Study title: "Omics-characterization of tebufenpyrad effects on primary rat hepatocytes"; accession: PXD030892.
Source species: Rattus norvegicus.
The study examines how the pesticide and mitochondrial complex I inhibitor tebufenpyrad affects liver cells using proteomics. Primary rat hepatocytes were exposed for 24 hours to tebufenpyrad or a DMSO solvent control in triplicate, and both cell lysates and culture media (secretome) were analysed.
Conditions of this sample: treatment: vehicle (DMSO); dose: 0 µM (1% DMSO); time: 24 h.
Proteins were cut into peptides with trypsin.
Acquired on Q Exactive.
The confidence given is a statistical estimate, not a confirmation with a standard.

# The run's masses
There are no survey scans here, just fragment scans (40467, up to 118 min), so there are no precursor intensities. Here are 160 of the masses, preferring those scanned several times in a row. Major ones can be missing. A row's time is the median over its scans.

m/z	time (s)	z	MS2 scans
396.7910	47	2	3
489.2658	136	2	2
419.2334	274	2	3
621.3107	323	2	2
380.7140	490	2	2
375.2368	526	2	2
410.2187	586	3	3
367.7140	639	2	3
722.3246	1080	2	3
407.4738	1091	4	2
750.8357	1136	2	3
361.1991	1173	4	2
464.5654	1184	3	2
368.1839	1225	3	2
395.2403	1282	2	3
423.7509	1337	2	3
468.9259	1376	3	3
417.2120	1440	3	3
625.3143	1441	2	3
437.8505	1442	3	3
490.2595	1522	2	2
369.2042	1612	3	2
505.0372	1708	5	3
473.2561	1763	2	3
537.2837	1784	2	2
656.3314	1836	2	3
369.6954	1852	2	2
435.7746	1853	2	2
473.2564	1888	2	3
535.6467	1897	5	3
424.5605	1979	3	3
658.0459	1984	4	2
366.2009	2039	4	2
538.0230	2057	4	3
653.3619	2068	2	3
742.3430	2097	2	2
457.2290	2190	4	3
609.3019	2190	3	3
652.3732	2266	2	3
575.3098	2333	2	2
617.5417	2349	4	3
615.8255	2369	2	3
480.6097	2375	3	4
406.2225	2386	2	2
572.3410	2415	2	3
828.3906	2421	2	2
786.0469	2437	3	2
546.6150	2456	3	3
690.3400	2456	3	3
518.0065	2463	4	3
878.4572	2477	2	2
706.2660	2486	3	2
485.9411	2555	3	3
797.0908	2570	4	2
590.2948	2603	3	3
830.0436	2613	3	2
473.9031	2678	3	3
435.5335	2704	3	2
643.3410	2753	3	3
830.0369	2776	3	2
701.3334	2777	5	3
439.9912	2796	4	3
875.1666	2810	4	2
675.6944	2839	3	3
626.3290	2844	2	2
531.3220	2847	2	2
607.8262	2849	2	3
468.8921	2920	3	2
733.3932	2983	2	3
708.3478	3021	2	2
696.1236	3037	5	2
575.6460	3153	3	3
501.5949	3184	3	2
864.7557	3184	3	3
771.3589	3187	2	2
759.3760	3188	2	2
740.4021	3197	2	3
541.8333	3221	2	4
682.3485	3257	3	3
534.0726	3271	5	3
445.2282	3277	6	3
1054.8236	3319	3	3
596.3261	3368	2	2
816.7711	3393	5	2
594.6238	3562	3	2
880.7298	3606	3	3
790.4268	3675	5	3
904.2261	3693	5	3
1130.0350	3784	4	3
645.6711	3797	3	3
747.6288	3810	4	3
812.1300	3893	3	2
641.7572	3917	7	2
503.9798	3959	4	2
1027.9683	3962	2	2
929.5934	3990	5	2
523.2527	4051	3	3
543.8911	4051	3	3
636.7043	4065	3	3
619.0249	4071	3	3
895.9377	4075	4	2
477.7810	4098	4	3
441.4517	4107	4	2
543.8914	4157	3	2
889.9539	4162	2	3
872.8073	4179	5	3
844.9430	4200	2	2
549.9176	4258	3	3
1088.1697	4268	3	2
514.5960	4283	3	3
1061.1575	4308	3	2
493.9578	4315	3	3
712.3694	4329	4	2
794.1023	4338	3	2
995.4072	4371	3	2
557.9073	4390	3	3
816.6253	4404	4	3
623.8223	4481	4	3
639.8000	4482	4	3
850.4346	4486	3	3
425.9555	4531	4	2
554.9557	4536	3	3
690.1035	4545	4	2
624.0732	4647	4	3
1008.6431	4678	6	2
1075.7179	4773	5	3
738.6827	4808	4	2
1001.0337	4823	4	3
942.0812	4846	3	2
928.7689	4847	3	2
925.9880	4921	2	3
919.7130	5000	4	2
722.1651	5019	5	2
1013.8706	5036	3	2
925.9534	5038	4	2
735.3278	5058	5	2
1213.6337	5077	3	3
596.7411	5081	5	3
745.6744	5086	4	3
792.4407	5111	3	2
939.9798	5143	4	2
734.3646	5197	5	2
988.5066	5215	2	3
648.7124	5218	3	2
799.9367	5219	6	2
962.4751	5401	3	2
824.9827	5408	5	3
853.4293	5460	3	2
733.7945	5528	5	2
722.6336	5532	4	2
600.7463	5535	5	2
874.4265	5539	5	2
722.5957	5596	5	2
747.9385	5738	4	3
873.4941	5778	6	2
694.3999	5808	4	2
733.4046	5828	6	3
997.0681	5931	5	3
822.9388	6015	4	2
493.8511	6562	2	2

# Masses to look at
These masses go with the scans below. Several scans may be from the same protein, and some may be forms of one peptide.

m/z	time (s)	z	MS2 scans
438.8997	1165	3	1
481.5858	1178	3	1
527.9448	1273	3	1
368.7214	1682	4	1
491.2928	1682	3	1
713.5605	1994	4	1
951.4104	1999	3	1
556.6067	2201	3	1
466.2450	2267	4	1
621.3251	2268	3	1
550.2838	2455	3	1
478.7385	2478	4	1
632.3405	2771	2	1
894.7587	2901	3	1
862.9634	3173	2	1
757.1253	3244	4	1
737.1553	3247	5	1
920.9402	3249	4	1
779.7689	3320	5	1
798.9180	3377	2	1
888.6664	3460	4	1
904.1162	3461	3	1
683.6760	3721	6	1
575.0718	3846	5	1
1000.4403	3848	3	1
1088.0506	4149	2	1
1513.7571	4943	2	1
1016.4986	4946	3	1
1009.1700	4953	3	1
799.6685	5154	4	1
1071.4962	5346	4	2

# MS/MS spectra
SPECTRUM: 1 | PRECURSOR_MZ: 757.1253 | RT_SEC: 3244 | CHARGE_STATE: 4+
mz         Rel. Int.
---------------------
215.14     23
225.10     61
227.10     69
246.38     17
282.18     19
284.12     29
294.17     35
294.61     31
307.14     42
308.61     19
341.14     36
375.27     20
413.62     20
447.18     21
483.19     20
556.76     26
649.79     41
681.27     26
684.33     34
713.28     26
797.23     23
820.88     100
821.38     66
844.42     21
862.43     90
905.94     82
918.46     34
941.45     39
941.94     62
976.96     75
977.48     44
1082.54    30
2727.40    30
Peaks accounted for: [(282.18, "int(PIA)"), (284.12, "int(GEP)"), (447.18, "int(YGEP)"), (684.33, "y10++"), (820.88, "y13++"), (844.42, "b8-H2O"), (862.43, "b8"), (918.46, "y6"), (941.45, "y16++"), (941.94, "y16++ M+1"), (976.96, "y17++")]
Putative IDs:
- EGKVVYGEPIAAGLGTDGTQYWNKEWR via the M+1 peak (0.90)
From: Dihydropyrimidinase (Dpys, Q63150)

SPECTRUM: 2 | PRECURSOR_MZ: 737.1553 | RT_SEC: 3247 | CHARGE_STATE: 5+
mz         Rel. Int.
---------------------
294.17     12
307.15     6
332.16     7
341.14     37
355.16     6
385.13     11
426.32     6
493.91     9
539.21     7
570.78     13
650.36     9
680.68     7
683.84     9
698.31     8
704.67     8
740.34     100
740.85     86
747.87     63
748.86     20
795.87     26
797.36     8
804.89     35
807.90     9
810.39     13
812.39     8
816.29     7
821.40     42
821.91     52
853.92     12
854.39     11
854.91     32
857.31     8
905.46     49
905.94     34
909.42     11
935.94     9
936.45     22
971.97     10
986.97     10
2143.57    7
Peaks accounted for: [(332.16, "int(PAY)"), (355.16, "int(PQE)"), (493.91, "y12+++"), (570.78, "b10++"), (650.36, "y5"), (740.34, "y12++"), (747.87, "b13++"), (795.87, "y13-H2O++"), (810.39, "y6"), (812.39, "b14-H2O++"), (821.40, "b14++"), (821.91, "b14++ M+1"), (854.39, "y14++"), (905.46, "y7-H2O"), (935.94, "y15++"), (986.97, "b17++")]
Putative IDs:
- KLC[Carbamidomethyl]MAALSHQPQEFPAYVEPTNDEIC[Carbamidomethyl]EAFRK via the M+2 peak (0.90)
From: Vitamin D-binding protein (Gc, P04276)

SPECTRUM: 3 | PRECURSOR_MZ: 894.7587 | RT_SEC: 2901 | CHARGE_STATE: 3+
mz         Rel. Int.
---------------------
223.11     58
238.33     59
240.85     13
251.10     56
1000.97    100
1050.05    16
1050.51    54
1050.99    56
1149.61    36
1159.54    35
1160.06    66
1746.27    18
Peaks accounted for: [(223.11, "a2"), (251.10, "b2"), (1000.97, "y17++"), (1050.51, "y18++"), (1149.61, "y9"), (1159.54, "y20++")]
Putative IDs:
- SYLSMVGSC[Carbamidomethyl]C[Carbamidomethyl]TSAKPTVC[Carbamidomethyl]FLKER via the M+1 peak (0.60)
- none of these (0.40)
From: Vitamin D-binding protein (Gc, P04276), if the peptide is right

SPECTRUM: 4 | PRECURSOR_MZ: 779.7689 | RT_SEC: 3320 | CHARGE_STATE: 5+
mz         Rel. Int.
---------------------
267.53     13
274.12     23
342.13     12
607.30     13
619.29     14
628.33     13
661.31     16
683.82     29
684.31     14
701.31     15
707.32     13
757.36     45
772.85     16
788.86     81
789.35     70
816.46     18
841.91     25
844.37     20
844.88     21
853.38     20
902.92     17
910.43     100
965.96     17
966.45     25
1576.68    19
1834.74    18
Peaks accounted for: [(274.12, "b2"), (607.30, "y15+++"), (619.29, "b11++"), (683.82, "b12++"), (757.36, "b13++"), (910.43, "y15++"), (965.96, "y16-H2O++"), (966.45, "y16-NH3++")]
Putative IDs:
- LC[Carbamidomethyl]MAALSHQPQEFPAYVEPTNDEIC[Carbamidomethyl]EAFRKDPK via the M+3 peak (0.55)
- none of these (0.45)
From: Vitamin D-binding protein (Gc, P04276), if the peptide is right

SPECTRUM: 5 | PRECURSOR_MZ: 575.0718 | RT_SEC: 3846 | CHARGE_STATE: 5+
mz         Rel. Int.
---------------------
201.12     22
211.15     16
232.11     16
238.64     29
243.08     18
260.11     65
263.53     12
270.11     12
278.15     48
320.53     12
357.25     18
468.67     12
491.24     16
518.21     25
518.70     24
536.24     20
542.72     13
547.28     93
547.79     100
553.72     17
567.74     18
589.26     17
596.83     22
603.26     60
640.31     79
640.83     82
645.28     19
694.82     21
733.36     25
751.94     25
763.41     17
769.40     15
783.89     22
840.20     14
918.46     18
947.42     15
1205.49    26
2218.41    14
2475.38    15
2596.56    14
Peaks accounted for: [(201.12, "int(SL)"), (232.11, "a2"), (260.11, "b2"), (278.15, "y2"), (518.21, "b8++"), (536.24, "y4"), (547.28, "y9++"), (567.74, "b9++"), (603.26, "b10++"), (640.31, "y10++"), (733.36, "y11++"), (763.41, "y6"), (783.89, "y12++"), (918.46, "y15++"), (1205.49, "b10")]
Putative IDs:
- VC[Carbamidomethyl]C[Carbamidomethyl]DYSLHVAVTWWSDKVKEEMK via the M+1 peak (0.99)
From: Dihydropyrimidinase (Dpys, Q63150)

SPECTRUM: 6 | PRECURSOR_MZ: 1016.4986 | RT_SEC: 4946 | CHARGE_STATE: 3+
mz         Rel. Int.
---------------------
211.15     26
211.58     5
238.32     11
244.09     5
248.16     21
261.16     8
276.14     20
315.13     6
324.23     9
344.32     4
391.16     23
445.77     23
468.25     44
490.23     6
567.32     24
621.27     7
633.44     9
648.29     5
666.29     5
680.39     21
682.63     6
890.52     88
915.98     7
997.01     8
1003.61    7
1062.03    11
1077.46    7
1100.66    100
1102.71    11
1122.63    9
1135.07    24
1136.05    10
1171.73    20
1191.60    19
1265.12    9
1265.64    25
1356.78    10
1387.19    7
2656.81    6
Peaks accounted for: [(211.15, "int(PL)"), (244.09, "int(DQ)"), (248.16, "y2"), (261.16, "int(FL)"), (276.14, "b3"), (324.23, "int(LPL)"), (391.16, "b4"), (445.77, "y8++"), (468.25, "y4"), (567.32, "y5"), (648.29, "b6-H2O"), (666.29, "b6"), (680.39, "y6"), (890.52, "y8"), (1003.61, "y9"), (1077.46, "b9"), (1100.66, "y10"), (1135.07, "y20++"), (1171.73, "y11"), (1191.60, "y21++"), (1265.12, "y22++"), (1356.78, "y13")]
Putative IDs:
- GFADQFLFEYSSNYGQAPLPLLVGYTK with a sodium ion in place of a proton (+21.982 Da); the site is not settled (0.90)
From: Vitamin D-binding protein (Gc, P04276)

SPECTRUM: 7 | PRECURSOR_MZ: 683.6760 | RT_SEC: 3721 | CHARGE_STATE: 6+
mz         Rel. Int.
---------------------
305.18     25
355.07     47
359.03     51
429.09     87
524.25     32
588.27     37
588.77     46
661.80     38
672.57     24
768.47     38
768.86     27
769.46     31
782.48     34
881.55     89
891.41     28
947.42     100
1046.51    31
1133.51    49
Peaks accounted for: [(305.18, "y3"), (782.48, "b8"), (881.55, "b9"), (947.42, "y8"), (1133.51, "y10")]
Putative IDs:
- ILDAAGKLVLPGGIDTHTHMQFPFMGSQSVDDFHQGTK via the M+1 peak (0.55)
- none of these (0.45)
From: Dihydropyrimidinase (Dpys, Q63150), if the peptide is right

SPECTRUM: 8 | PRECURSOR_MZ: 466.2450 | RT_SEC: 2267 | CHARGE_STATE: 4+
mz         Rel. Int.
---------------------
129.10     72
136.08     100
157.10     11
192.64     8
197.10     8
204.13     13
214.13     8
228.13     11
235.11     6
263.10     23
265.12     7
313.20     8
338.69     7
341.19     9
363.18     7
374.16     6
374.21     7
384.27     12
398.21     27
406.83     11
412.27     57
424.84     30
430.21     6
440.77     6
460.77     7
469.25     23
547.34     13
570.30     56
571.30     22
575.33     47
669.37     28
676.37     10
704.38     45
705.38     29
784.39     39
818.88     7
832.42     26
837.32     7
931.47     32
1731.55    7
Peaks accounted for: [(129.10, "y1-H2O"), (136.08, "immonium Y"), (157.10, "int(GV)"), (197.10, "b2-NH3"), (204.13, "y2"), (214.13, "b2"), (228.13, "int(AGV)"), (235.11, "int(FD-CO)"), (263.10, "int(FD)"), (313.20, "b3"), (341.19, "y3"), (363.18, "y11+++"), (384.27, "a4"), (398.21, "y4"), (412.27, "b4"), (469.25, "y5"), (570.30, "y6"), (575.33, "b5"), (669.37, "y7"), (704.38, "b6"), (784.39, "y8"), (832.42, "b8"), (931.47, "y9")]
Putative IDs:
- GRVVYEAGVFDVTAGHGK (0.99)
From: Dihydropyrimidinase (Dpys, Q63150)

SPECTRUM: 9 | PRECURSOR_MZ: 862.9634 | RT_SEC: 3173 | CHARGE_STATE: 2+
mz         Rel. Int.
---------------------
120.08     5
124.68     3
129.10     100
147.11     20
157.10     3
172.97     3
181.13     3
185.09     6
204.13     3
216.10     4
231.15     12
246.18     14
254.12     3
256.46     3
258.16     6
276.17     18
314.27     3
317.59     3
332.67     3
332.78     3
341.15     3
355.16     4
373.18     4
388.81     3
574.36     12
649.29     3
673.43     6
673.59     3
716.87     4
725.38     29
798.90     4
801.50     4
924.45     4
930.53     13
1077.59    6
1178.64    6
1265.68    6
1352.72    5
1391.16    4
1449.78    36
Peaks accounted for: [(120.08, "immonium F"), (129.10, "y1-H2O"), (147.11, "y1"), (157.10, "int(PS-CO)"), (185.09, "int(PS)"), (216.10, "int(SQ)"), (246.18, "y2"), (258.16, "b2-H2O"), (276.17, "b2"), (574.36, "y5"), (649.29, "int(PSSTFE)"), (673.43, "y6"), (716.87, "y13-NH3++"), (725.38, "y13++"), (801.50, "y7"), (924.45, "b8"), (930.53, "y8"), (1077.59, "y9"), (1178.64, "y10"), (1265.68, "y11"), (1352.72, "y12"), (1449.78, "y13")]
Putative IDs:
- KFPSSTFEQVSQLVK (0.99)
From: Vitamin D-binding protein (Gc, P04276)

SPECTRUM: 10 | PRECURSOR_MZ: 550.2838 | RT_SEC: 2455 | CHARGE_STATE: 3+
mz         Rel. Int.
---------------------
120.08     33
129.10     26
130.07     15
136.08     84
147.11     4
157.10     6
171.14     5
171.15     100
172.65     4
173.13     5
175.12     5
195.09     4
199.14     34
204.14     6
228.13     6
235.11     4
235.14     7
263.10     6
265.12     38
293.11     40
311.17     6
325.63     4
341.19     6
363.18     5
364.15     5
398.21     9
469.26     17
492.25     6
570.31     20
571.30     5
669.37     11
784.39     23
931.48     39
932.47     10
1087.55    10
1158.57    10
Against scan 8, this peptide measures about 213.12 Da lighter. Shared peaks include that scan's y2, y3, y4, y5, y6, y7, y8 and y9. Moved by the same mass: scan 8's b4 to 199.14 (b2 here).
Peaks accounted for: [(120.08, "immonium F"), (129.10, "y1-H2O"), (136.08, "immonium Y"), (147.11, "y1"), (157.10, "int(GV)"), (171.15, "a2"), (195.09, "int(GH)"), (199.14, "b2"), (204.14, "y2"), (228.13, "int(AGV)"), (235.11, "int(FD-CO)"), (263.10, "int(FD)"), (265.12, "int(YE-CO)"), (293.11, "int(YE)"), (341.19, "y3"), (364.15, "int(YEA)"), (398.21, "y4"), (469.26, "y5"), (570.31, "y6"), (669.37, "y7"), (784.39, "y8"), (931.48, "y9"), (1087.55, "y11")]
Putative IDs:
- VVYEAGVFDVTAGHGK (0.99)
From: Dihydropyrimidinase (Dpys, Q63150)

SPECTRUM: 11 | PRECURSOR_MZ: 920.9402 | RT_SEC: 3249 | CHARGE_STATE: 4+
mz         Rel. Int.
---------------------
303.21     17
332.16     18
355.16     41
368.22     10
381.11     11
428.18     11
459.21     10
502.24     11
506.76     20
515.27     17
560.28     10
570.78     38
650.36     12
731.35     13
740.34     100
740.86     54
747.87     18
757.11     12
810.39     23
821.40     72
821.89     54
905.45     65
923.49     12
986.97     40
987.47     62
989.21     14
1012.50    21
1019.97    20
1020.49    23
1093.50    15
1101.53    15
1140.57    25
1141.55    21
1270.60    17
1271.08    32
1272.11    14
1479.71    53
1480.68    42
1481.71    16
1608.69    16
Peaks accounted for: [(303.21, "y2"), (332.16, "int(PAY)"), (355.16, "int(PQE)"), (506.76, "b9++"), (560.28, "int(PAYVE)"), (570.78, "b10++"), (650.36, "y5"), (731.35, "y12-H2O++"), (740.34, "y12++"), (747.87, "b13++"), (810.39, "y6"), (821.40, "b14++"), (905.45, "b16++"), (923.49, "y7"), (986.97, "b17++"), (987.47, "b17++ M+1"), (1012.50, "b9"), (1019.97, "y17++"), (1093.50, "y18++"), (1140.57, "b10"), (1270.60, "y21++"), (1479.71, "y12")]
Putative IDs:
- KLC[Carbamidomethyl]MAALSHQPQEFPAYVEPTNDEIC[Carbamidomethyl]EAFRK via the M+1 peak (0.90)
From: Vitamin D-binding protein (Gc, P04276)

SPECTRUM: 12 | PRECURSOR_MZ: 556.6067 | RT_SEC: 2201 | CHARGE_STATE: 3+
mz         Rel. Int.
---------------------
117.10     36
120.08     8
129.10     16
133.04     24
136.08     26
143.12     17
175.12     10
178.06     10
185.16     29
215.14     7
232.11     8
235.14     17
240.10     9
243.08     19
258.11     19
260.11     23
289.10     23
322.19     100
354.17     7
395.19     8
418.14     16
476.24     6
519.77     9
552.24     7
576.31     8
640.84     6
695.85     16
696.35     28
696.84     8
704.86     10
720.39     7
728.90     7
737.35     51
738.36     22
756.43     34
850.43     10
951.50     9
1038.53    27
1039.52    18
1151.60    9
Peaks accounted for: [(120.08, "immonium F"), (133.04, "immonium C(cam)"), (175.12, "y1"), (215.14, "int(TL)"), (232.11, "a2"), (240.10, "int(QE-H2O)"), (258.11, "int(QE)"), (260.11, "b2"), (289.10, "int(C[Carbamidomethyl]Q)"), (322.19, "y2"), (418.14, "int(C[Carbamidomethyl]QE)"), (476.24, "y8++"), (519.77, "y9++"), (552.24, "y4"), (576.31, "y10++"), (640.84, "y11++"), (695.85, "y12-H2O++"), (696.35, "y12-NH3++"), (704.86, "y12++"), (737.35, "y6"), (738.36, "b13-H2O++"), (850.43, "y7"), (951.50, "y8"), (1038.53, "y9"), (1151.60, "y10")]
Putative IDs:
- VC[Carbamidomethyl]QELSTLGKDDFR (0.99)
From: Vitamin D-binding protein (Gc, P04276)

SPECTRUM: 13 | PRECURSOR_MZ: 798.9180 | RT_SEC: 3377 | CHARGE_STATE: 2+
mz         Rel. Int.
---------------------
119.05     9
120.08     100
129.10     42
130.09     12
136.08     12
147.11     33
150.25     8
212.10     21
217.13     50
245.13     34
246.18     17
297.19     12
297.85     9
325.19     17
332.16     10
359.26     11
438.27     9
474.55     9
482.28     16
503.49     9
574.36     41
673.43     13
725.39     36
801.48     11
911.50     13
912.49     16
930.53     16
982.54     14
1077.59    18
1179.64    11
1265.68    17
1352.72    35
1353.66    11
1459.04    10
Against scan 9, this peptide measures about 128.09 Da lighter. Shared peaks include scan 9's y2, y5, y6, y8, y9, y11, y12 and y13++.
Peaks accounted for: [(120.08, "immonium F"), (129.10, "y1-H2O"), (130.09, "y1-NH3"), (147.11, "y1"), (217.13, "a2"), (245.13, "b2"), (246.18, "y2"), (332.16, "b3"), (359.26, "y3"), (574.36, "y5"), (673.43, "y6"), (725.39, "y13++"), (801.48, "y7"), (930.53, "y8"), (1077.59, "y9"), (1265.68, "y11"), (1352.72, "y12")]
Putative IDs:
- FPSSTFEQVSQLVK (0.99)
From: Vitamin D-binding protein (Gc, P04276)
Another precursor seems to contribute: PGGLLLGDEAPNFEANTTIGHIR/3 at m/z 798.08, with b3 212.10, b4 325.19, b5 438.27, y4 482.28, y8 911.50, y9 982.54

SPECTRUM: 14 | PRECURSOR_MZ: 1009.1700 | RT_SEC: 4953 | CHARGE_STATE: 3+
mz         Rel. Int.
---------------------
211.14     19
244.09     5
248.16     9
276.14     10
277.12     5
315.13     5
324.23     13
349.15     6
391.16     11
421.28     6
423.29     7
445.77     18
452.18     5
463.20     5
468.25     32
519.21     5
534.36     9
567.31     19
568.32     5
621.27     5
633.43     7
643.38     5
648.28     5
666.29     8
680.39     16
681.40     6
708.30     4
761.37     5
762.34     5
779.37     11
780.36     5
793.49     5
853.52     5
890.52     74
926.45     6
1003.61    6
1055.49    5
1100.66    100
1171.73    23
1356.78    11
Relative to scan 6, the neutral mass is about 21.99 Da lighter. The peaks in common include scan 6's y5, y6, y8, y8++, y9, y10, y11 and y13. Shifted by that mass: that scan's b9 to 1055.49.
Peaks accounted for: [(211.14, "int(PL)"), (244.09, "int(DQ)"), (248.16, "y2"), (276.14, "b3"), (315.13, "int(ADQ)"), (324.23, "int(LPL)"), (349.15, "int(YGQ)"), (391.16, "b4"), (445.77, "y8++"), (463.20, "int(NYGQ)"), (468.25, "y4"), (567.31, "y5"), (643.38, "int(PLLVGY)"), (648.28, "b6-H2O"), (666.29, "b6"), (680.39, "y6"), (761.37, "b7-H2O"), (762.34, "b7-NH3"), (779.37, "b7"), (793.49, "y7"), (890.52, "y8"), (926.45, "b8"), (1003.61, "y9"), (1055.49, "b9"), (1100.66, "y10"), (1171.73, "y11"), (1356.78, "y13")]
Putative IDs:
- GFADQFLFEYSSNYGQAPLPLLVGYTK (0.99)
From: Vitamin D-binding protein (Gc, P04276)

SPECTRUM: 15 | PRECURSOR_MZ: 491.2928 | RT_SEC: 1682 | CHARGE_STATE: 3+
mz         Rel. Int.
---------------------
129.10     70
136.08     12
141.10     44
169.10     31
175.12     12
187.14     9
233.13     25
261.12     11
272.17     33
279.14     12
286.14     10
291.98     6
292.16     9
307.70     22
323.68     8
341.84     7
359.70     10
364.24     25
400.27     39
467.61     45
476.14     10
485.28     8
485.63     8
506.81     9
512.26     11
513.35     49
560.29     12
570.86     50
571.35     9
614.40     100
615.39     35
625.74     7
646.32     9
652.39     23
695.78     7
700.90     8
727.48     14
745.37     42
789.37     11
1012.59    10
Peaks accounted for: [(136.08, "immonium Y"), (141.10, "a2"), (169.10, "b2"), (175.12, "y1"), (233.13, "int(PY-CO)"), (261.12, "int(PY)"), (272.17, "y2"), (286.14, "int(GEV)"), (292.16, "int(YK)"), (307.70, "y5++"), (364.24, "y6++"), (400.27, "y3"), (467.61, "y12+++"), (485.28, "precursor-H2O+++"), (485.63, "precursor-NH3+++"), (506.81, "y9++"), (513.35, "y4"), (570.86, "y10++"), (614.40, "y5"), (646.32, "b6"), (652.39, "y11++"), (700.90, "y12++"), (727.48, "y6"), (1012.59, "y9")]
Putative IDs:
- APYKGEVITLKPR (0.99)
From: Dihydropyrimidinase (Dpys, Q63150)

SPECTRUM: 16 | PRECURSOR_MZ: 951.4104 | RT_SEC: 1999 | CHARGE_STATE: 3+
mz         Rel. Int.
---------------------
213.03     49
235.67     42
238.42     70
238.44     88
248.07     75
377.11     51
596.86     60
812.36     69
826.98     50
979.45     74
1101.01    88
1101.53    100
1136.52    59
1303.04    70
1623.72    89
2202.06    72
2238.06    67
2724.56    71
Peaks accounted for: [(248.07, "b2"), (377.11, "b3"), (812.36, "y14++"), (1101.01, "y19++"), (1136.52, "y20++"), (1623.72, "y14")]
Putative IDs:
- SC[Carbamidomethyl]ESDAPFPVHPGTSEC[Carbamidomethyl]C[Carbamidomethyl]TKEGLER via the M+2 peak (0.60)
- none of these (0.40)
From: Vitamin D-binding protein (Gc, P04276), if the peptide is right

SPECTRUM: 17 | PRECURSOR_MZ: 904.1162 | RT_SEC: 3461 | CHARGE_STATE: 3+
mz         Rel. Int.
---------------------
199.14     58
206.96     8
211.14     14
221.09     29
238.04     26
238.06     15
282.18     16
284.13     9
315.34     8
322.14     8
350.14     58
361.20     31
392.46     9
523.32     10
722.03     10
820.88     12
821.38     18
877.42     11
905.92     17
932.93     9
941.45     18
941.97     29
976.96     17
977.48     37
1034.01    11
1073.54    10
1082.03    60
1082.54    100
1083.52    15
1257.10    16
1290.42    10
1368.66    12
Peaks accounted for: [(199.14, "b2"), (282.18, "int(PIA)"), (361.20, "y2"), (820.88, "y13++"), (877.42, "y14++"), (905.92, "y15++"), (932.93, "y16-NH3++"), (941.45, "y16++"), (976.96, "y17++"), (1082.03, "y19++"), (1082.54, "y19++ M+1")]
Putative IDs:
- VVYGEPIAAGLGTDGTQYWNKEWR (0.90)
From: Dihydropyrimidinase (Dpys, Q63150)

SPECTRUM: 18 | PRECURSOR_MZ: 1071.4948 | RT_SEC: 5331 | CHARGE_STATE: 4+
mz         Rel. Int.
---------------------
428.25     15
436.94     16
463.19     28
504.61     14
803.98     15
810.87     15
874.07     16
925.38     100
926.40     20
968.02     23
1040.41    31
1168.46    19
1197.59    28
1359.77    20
Peaks accounted for: [(428.25, "int(VSQL)"), (463.19, "y7++"), (925.38, "y7"), (968.02, "b17++"), (1040.41, "y8"), (1168.46, "y10")]
Putative IDs:
- KFPSSTFEQVSQLVKEVVSLTEEC[Carbamidomethyl]C[Carbamidomethyl]AEGADPNC[Carbamidomethyl]YDTR via the M+2 peak (0.60)
- none of these (0.40)
From: Vitamin D-binding protein (Gc, P04276), if the peptide is right

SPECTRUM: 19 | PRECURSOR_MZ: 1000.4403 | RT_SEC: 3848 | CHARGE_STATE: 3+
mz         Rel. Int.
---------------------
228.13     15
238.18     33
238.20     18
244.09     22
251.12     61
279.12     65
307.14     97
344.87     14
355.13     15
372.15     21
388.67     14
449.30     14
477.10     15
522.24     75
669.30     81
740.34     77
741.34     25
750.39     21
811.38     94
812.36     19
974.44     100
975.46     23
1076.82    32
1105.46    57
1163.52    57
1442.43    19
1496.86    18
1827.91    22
Peaks accounted for: [(228.13, "int(VQ)"), (244.09, "int(QD)"), (251.12, "a2"), (279.12, "b2"), (307.14, "y2"), (372.15, "int(QDQ)"), (522.24, "y4"), (669.30, "y5"), (740.34, "y6"), (811.38, "y7"), (974.44, "y8"), (1163.52, "b9")]
Putative IDs:
- MFMAYKDLYMVQDQQMYAAFSQC[Carbamidomethyl]K via the M+2 peak (0.45)
- MFMAYKDLYMVQ[Deamidated]DQQMYAAFSQC[Carbamidomethyl]K via the M+1 peak (0.15)
- MFMAYKDLYMVQDQ[Deamidated]QMYAAFSQC[Carbamidomethyl]K via the M+1 peak (0.15)
- MFMAYKDLYMVQDQQ[Deamidated]MYAAFSQC[Carbamidomethyl]K via the M+1 peak (0.15)
Deamidation and a 13C precursor both add about 1 Da.
From: Dihydropyrimidinase (Dpys, Q63150)

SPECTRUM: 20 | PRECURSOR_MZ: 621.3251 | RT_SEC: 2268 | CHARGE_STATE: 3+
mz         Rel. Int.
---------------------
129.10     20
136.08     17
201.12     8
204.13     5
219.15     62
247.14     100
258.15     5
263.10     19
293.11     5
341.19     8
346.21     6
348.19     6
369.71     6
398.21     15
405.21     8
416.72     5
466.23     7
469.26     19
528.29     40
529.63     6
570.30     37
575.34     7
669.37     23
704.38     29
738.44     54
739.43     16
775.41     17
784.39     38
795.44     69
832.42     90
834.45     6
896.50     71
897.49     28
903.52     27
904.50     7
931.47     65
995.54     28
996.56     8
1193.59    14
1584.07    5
The same neutral mass as scan 8, at another charge and at about the same time. The peaks in common include that scan's y2, y3, y4, y5, y6, y7, y8 and y9.
Peaks accounted for: [(129.10, "y1-H2O"), (136.08, "immonium Y"), (204.13, "y2"), (341.19, "y3"), (398.21, "y4"), (416.72, "b8++"), (466.23, "y9++"), (469.26, "y5"), (570.30, "y6"), (575.34, "b5"), (669.37, "y7"), (704.38, "b6"), (775.41, "b7"), (784.39, "y8"), (832.42, "b8"), (931.47, "y9"), (1193.59, "b11")]
Putative IDs:
- GRVVYEAGVFDVTAGHGK (0.99)
From: Dihydropyrimidinase (Dpys, Q63150)
Another precursor seems to contribute: VFVTGPLPAQGR/2 at m/z 621.35, with b2 247.14, b3 346.21, y5 528.29, y8 795.44, y9 896.50

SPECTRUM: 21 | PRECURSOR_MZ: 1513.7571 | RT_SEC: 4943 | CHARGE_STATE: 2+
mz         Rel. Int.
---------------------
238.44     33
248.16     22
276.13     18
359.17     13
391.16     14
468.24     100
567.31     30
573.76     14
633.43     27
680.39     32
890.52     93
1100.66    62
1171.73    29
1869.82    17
Peaks accounted for: [(248.16, "y2"), (276.13, "b3"), (391.16, "b4"), (468.24, "y4"), (567.31, "y5"), (633.43, "int(PLPLLV)"), (680.39, "y6"), (890.52, "y8"), (1100.66, "y10")]
Putative IDs:
- GFADQFLFEYSSNYGQAPLPLLVGYTK via the M+1 peak (0.85)
- none of these (0.15)
From: Vitamin D-binding protein (Gc, P04276)

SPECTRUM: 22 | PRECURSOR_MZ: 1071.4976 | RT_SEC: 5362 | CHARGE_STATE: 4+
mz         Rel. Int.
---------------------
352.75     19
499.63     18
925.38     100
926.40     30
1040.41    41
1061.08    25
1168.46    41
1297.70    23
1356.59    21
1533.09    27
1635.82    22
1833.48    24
Peaks accounted for: [(925.38, "y7"), (1040.41, "y8"), (1061.08, "b19++"), (1168.46, "y10")]
Putative IDs:
- KFPSSTFEQVSQLVKEVVSLTEEC[Carbamidomethyl]C[Carbamidomethyl]AEGADPNC[Carbamidomethyl]YDTR via the M+2 peak (0.60)
- none of these (0.40)
From: Vitamin D-binding protein (Gc, P04276), if the peptide is right

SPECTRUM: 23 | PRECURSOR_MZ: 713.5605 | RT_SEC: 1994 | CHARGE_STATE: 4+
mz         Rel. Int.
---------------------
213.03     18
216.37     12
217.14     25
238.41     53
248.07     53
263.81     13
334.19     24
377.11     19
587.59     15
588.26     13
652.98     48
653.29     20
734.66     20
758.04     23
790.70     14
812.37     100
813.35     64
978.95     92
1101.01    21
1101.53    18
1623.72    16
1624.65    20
Peaks accounted for: [(248.07, "b2"), (334.19, "int(PVH)"), (377.11, "b3"), (587.59, "y15+++"), (652.98, "y17+++"), (758.04, "y20+++"), (812.37, "y14++"), (978.95, "y17++"), (1101.01, "y19++"), (1623.72, "y14")]
Putative IDs:
- SC[Carbamidomethyl]ESDAPFPVHPGTSEC[Carbamidomethyl]C[Carbamidomethyl]TKEGLER via the M+1 peak (0.90)
From: Vitamin D-binding protein (Gc, P04276)

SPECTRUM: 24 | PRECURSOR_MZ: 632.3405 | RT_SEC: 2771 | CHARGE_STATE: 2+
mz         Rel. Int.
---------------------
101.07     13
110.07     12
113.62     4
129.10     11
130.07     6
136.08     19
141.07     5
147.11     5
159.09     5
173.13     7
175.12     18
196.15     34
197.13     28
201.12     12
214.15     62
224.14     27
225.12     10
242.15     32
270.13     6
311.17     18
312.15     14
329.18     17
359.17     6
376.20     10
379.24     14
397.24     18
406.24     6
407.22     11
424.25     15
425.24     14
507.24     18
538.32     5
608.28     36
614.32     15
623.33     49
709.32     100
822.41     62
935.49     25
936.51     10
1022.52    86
Peaks accounted for: [(101.07, "a1"), (173.13, "int(LS-CO)"), (175.12, "y1"), (201.12, "int(LS)"), (214.15, "a2"), (224.14, "b2-H2O"), (225.12, "b2-NH3"), (242.15, "b2"), (311.17, "b3-H2O"), (312.15, "b3-NH3"), (329.18, "b3"), (359.17, "y3-NH3"), (376.20, "y3"), (424.25, "b4-H2O"), (425.24, "b4-NH3"), (507.24, "y4"), (538.32, "b5-NH3"), (608.28, "y5"), (623.33, "precursor-H2O++"), (709.32, "y6"), (822.41, "y7"), (935.49, "y8"), (1022.52, "y9")]
Putative IDs:
- QLSLLTTMSNR (0.99)
From: a variant or close relative of Vitamin D-binding protein (Gc, P04276)

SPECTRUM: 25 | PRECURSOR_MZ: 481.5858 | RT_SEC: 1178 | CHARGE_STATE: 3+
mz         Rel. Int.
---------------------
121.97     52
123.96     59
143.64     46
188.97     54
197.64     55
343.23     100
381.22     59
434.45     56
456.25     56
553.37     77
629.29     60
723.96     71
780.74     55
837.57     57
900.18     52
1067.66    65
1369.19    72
Peaks accounted for: [(343.23, "y3"), (553.37, "y5"), (629.29, "b5")]
Putative IDs:
- QRDQTC[Carbamidomethyl]TPIPVK (0.90)
From: Dihydropyrimidinase (Dpys, Q63150)

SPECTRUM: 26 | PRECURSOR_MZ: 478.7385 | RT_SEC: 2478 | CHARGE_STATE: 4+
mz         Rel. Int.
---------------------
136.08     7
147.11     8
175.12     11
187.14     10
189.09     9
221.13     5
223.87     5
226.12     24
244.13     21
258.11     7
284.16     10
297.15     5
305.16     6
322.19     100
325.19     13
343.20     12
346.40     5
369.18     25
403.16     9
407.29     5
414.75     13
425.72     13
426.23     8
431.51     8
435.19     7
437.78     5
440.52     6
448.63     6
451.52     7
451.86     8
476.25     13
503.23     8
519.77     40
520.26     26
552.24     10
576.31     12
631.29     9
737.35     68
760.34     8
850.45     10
Peaks accounted for: [(175.12, "y1"), (189.09, "int(ST)"), (226.12, "b2-H2O"), (244.13, "b2"), (258.11, "int(QE)"), (305.16, "y2-NH3"), (322.19, "y2"), (325.19, "b3-H2O"), (343.20, "b3"), (369.18, "y6++"), (425.72, "y7++"), (476.25, "y8++"), (503.23, "b4"), (519.77, "y9++"), (552.24, "y4"), (576.31, "y10++"), (631.29, "b5"), (737.35, "y6"), (760.34, "b6"), (850.45, "y7")]
Putative IDs:
- DKVC[Carbamidomethyl]QELSTLGKDDFR via the M+1 peak (0.99)
From: Vitamin D-binding protein (Gc, P04276)

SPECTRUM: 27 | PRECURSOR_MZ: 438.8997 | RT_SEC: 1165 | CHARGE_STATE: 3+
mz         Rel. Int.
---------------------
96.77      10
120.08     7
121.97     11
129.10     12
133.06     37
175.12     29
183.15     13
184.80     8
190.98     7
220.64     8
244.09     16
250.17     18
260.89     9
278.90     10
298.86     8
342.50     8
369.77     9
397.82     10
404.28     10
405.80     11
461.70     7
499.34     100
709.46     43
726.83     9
Peaks accounted for: [(175.12, "y1"), (244.09, "b2"), (250.17, "y4++"), (499.34, "y4"), (709.46, "y6")]
Putative IDs:
- DQTC[Carbamidomethyl]TPIPVKR (0.90)
From: Dihydropyrimidinase (Dpys, Q63150)

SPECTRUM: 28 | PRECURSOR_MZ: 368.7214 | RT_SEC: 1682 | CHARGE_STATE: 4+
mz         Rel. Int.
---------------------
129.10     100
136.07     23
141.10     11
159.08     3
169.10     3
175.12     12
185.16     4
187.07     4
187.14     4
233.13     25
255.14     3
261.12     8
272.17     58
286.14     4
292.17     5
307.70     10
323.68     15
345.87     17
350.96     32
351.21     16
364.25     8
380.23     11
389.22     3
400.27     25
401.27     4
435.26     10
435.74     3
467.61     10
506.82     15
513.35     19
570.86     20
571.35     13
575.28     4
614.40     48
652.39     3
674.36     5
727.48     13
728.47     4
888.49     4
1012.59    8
The same neutral mass as scan 15, at another charge and at about the same time. The peaks in common include that scan's y5++, y6, y6++, y9, y9++, y10++, y11++ and y12+++.
Peaks accounted for: [(136.07, "immonium Y"), (141.10, "a2"), (159.08, "int(GE-CO)"), (169.10, "b2"), (175.12, "y1"), (187.07, "int(GE)"), (233.13, "int(PY-CO)"), (255.14, "y2-NH3"), (261.12, "int(PY)"), (272.17, "y2"), (286.14, "int(GEV)"), (307.70, "y5++"), (350.96, "y12++++"), (351.21, "y12++++ M+1"), (364.25, "y6++"), (389.22, "int(PYK)"), (400.27, "y3"), (435.26, "y11+++"), (467.61, "y12+++"), (506.82, "y9++"), (513.35, "y4"), (570.86, "y10++"), (575.28, "int(PYKGE)"), (614.40, "y5"), (652.39, "y11++"), (727.48, "y6"), (1012.59, "y9")]
Putative IDs:
- APYKGEVITLKPR (0.99)
From: Dihydropyrimidinase (Dpys, Q63150)

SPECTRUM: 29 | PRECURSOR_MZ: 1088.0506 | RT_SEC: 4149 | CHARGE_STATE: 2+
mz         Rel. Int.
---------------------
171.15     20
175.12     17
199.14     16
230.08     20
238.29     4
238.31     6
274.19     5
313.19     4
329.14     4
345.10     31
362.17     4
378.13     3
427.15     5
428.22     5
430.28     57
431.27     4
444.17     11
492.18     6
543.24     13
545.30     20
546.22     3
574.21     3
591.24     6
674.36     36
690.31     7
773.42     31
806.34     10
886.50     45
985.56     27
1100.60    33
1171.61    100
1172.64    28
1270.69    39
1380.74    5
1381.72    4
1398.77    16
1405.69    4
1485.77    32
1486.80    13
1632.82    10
Peaks accounted for: [(171.15, "a2"), (175.12, "y1"), (199.14, "b2"), (230.08, "int(ND)"), (274.19, "y2"), (313.19, "b3"), (329.14, "int(VND)"), (345.10, "int(NDD)"), (428.22, "b4"), (430.28, "y4"), (492.18, "int(NDDF)"), (543.24, "b5"), (545.30, "y5"), (674.36, "y6"), (690.31, "b6"), (773.42, "y7"), (886.50, "y8"), (985.56, "y9"), (1100.60, "y10"), (1171.61, "y11"), (1270.69, "y12"), (1380.74, "y13-H2O"), (1381.72, "y13-NH3"), (1398.77, "y13"), (1485.77, "y14")]
Putative IDs:
- VVNDDFSQVADVLVEDGVVR (0.99)
From: Dihydropyrimidinase (Dpys, Q63150)

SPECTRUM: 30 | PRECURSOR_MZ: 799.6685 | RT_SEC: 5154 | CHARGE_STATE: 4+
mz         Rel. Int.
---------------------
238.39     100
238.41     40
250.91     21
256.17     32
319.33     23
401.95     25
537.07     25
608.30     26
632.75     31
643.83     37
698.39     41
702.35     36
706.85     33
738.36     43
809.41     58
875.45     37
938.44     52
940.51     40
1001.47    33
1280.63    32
Peaks accounted for: [(256.17, "b3"), (738.36, "y5"), (875.45, "y15++"), (938.44, "y7")]
Putative IDs:
- AALAGGTTMIIDFAIPQ[Deamidated]KGSSLIEAFETWR (0.40)
- AALAGGTTMIIDFAIPQKGSSLIEAFETWR via the M+1 peak (0.20)
- none of these (0.40)
Deamidation and a 13C precursor both add about 1 Da.
From: Dihydropyrimidinase (Dpys, Q63150), if the peptide is right

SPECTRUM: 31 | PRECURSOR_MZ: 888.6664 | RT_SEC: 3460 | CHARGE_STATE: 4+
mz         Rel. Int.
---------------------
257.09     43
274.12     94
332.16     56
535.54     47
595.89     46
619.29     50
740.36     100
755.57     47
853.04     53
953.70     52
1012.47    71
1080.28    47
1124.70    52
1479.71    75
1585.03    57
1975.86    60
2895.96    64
Peaks accounted for: [(274.12, "b2"), (332.16, "int(PAY)"), (619.29, "b11++"), (740.36, "y12++"), (1012.47, "b9"), (1479.71, "y12")]
Putative IDs:
- LC[Carbamidomethyl]MAALSHQPQEFPAYVEPTNDEIC[Carbamidomethyl]EAFRK (0.60)
- none of these (0.40)
From: Vitamin D-binding protein (Gc, P04276), if the peptide is right

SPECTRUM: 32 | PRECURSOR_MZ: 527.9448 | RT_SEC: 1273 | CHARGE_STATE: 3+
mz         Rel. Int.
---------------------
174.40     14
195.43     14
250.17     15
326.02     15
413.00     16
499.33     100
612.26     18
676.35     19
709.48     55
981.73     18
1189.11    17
Peaks accounted for: [(250.17, "y4++"), (499.33, "y4"), (612.26, "b5"), (709.48, "y6")]
Putative IDs:
- [Gln->pyro-Glu]-QRDQTC[Carbamidomethyl]TPIPVKR (0.90)
From: Dihydropyrimidinase (Dpys, Q63150)

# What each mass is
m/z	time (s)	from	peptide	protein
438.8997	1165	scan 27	DQTC[Carbamidomethyl]TPIPVKR	Dpys
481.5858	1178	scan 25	QRDQTC[Carbamidomethyl]TPIPVK	Dpys
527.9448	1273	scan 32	[Gln->pyro-Glu]-QRDQTC[Carbamidomethyl]TPIPVKR	Dpys
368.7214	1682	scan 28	APYKGEVITLKPR	Dpys
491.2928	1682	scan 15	APYKGEVITLKPR	Dpys
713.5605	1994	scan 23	SC[Carbamidomethyl]ESDAPFPVHPGTSEC[Carbamidomethyl]C[Carbamidomethyl]TKEGLER via the M+1 peak	Gc
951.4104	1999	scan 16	SC[Carbamidomethyl]ESDAPFPVHPGTSEC[Carbamidomethyl]C[Carbamidomethyl]TKEGLER via the M+2 peak (uncertain)	Gc, if the peptide is right
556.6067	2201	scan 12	VC[Carbamidomethyl]QELSTLGKDDFR	Gc
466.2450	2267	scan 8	GRVVYEAGVFDVTAGHGK	Dpys
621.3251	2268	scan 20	GRVVYEAGVFDVTAGHGK	Dpys
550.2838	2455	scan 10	VVYEAGVFDVTAGHGK	Dpys
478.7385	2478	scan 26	DKVC[Carbamidomethyl]QELSTLGKDDFR via the M+1 peak	Gc
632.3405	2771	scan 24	QLSLLTTMSNR	a variant or close relative of Gc
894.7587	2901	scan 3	SYLSMVGSC[Carbamidomethyl]C[Carbamidomethyl]TSAKPTVC[Carbamidomethyl]FLKER via the M+1 peak (uncertain)	Gc, if the peptide is right
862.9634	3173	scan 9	KFPSSTFEQVSQLVK	Gc
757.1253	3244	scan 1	EGKVVYGEPIAAGLGTDGTQYWNKEWR via the M+1 peak	Dpys
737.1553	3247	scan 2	KLC[Carbamidomethyl]MAALSHQPQEFPAYVEPTNDEIC[Carbamidomethyl]EAFRK via the M+2 peak	Gc
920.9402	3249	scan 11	KLC[Carbamidomethyl]MAALSHQPQEFPAYVEPTNDEIC[Carbamidomethyl]EAFRK via the M+1 peak	Gc
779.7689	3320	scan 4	LC[Carbamidomethyl]MAALSHQPQEFPAYVEPTNDEIC[Carbamidomethyl]EAFRKDPK via the M+3 peak (uncertain)	Gc, if the peptide is right
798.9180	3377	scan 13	FPSSTFEQVSQLVK	Gc
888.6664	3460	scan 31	LC[Carbamidomethyl]MAALSHQPQEFPAYVEPTNDEIC[Carbamidomethyl]EAFRK (uncertain)	Gc, if the peptide is right
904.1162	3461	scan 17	VVYGEPIAAGLGTDGTQYWNKEWR	Dpys
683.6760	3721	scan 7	ILDAAGKLVLPGGIDTHTHMQFPFMGSQSVDDFHQGTK via the M+1 peak (uncertain)	Dpys, if the peptide is right
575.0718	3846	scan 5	VC[Carbamidomethyl]C[Carbamidomethyl]DYSLHVAVTWWSDKVKEEMK via the M+1 peak	Dpys
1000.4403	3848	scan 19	MFMAYKDLYMVQDQQMYAAFSQC[Carbamidomethyl]K via the M+2 peak (uncertain)	Dpys
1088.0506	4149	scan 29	VVNDDFSQVADVLVEDGVVR	Dpys
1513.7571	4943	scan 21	GFADQFLFEYSSNYGQAPLPLLVGYTK via the M+1 peak	Gc
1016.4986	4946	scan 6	GFADQFLFEYSSNYGQAPLPLLVGYTK with a sodium ion in place of a proton (+21.982 Da); the site is not settled	Gc
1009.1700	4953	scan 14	GFADQFLFEYSSNYGQAPLPLLVGYTK	Gc
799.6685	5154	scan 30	AALAGGTTMIIDFAIPQ[Deamidated]KGSSLIEAFETWR (only a guess)	Dpys, if the peptide is right
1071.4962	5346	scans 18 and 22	KFPSSTFEQVSQLVKEVVSLTEEC[Carbamidomethyl]C[Carbamidomethyl]AEGADPNC[Carbamidomethyl]YDTR via the M+2 peak (uncertain)	Gc, if the peptide is right

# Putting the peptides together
- Scans 1, 5, 8, 10, 15, 17, 19, 20, 25, 27, 28, 29 and 32: 11 peptides of Dihydropyrimidinase (Dpys, Q63150). These scans cover residues 14-33, 125-147, 160-183, 264-290, 444-461 and 478-503 of its 519 residues. Scans 7 and 30 may belong here too.
- Scans 2, 6, 9, 11, 12, 13, 14, 21, 23, 24 and 26: 8 peptides of Vitamin D-binding protein (Gc, P04276) or of its close relatives. Scans 3, 4, 16, 18, 22 and 31 may belong here too.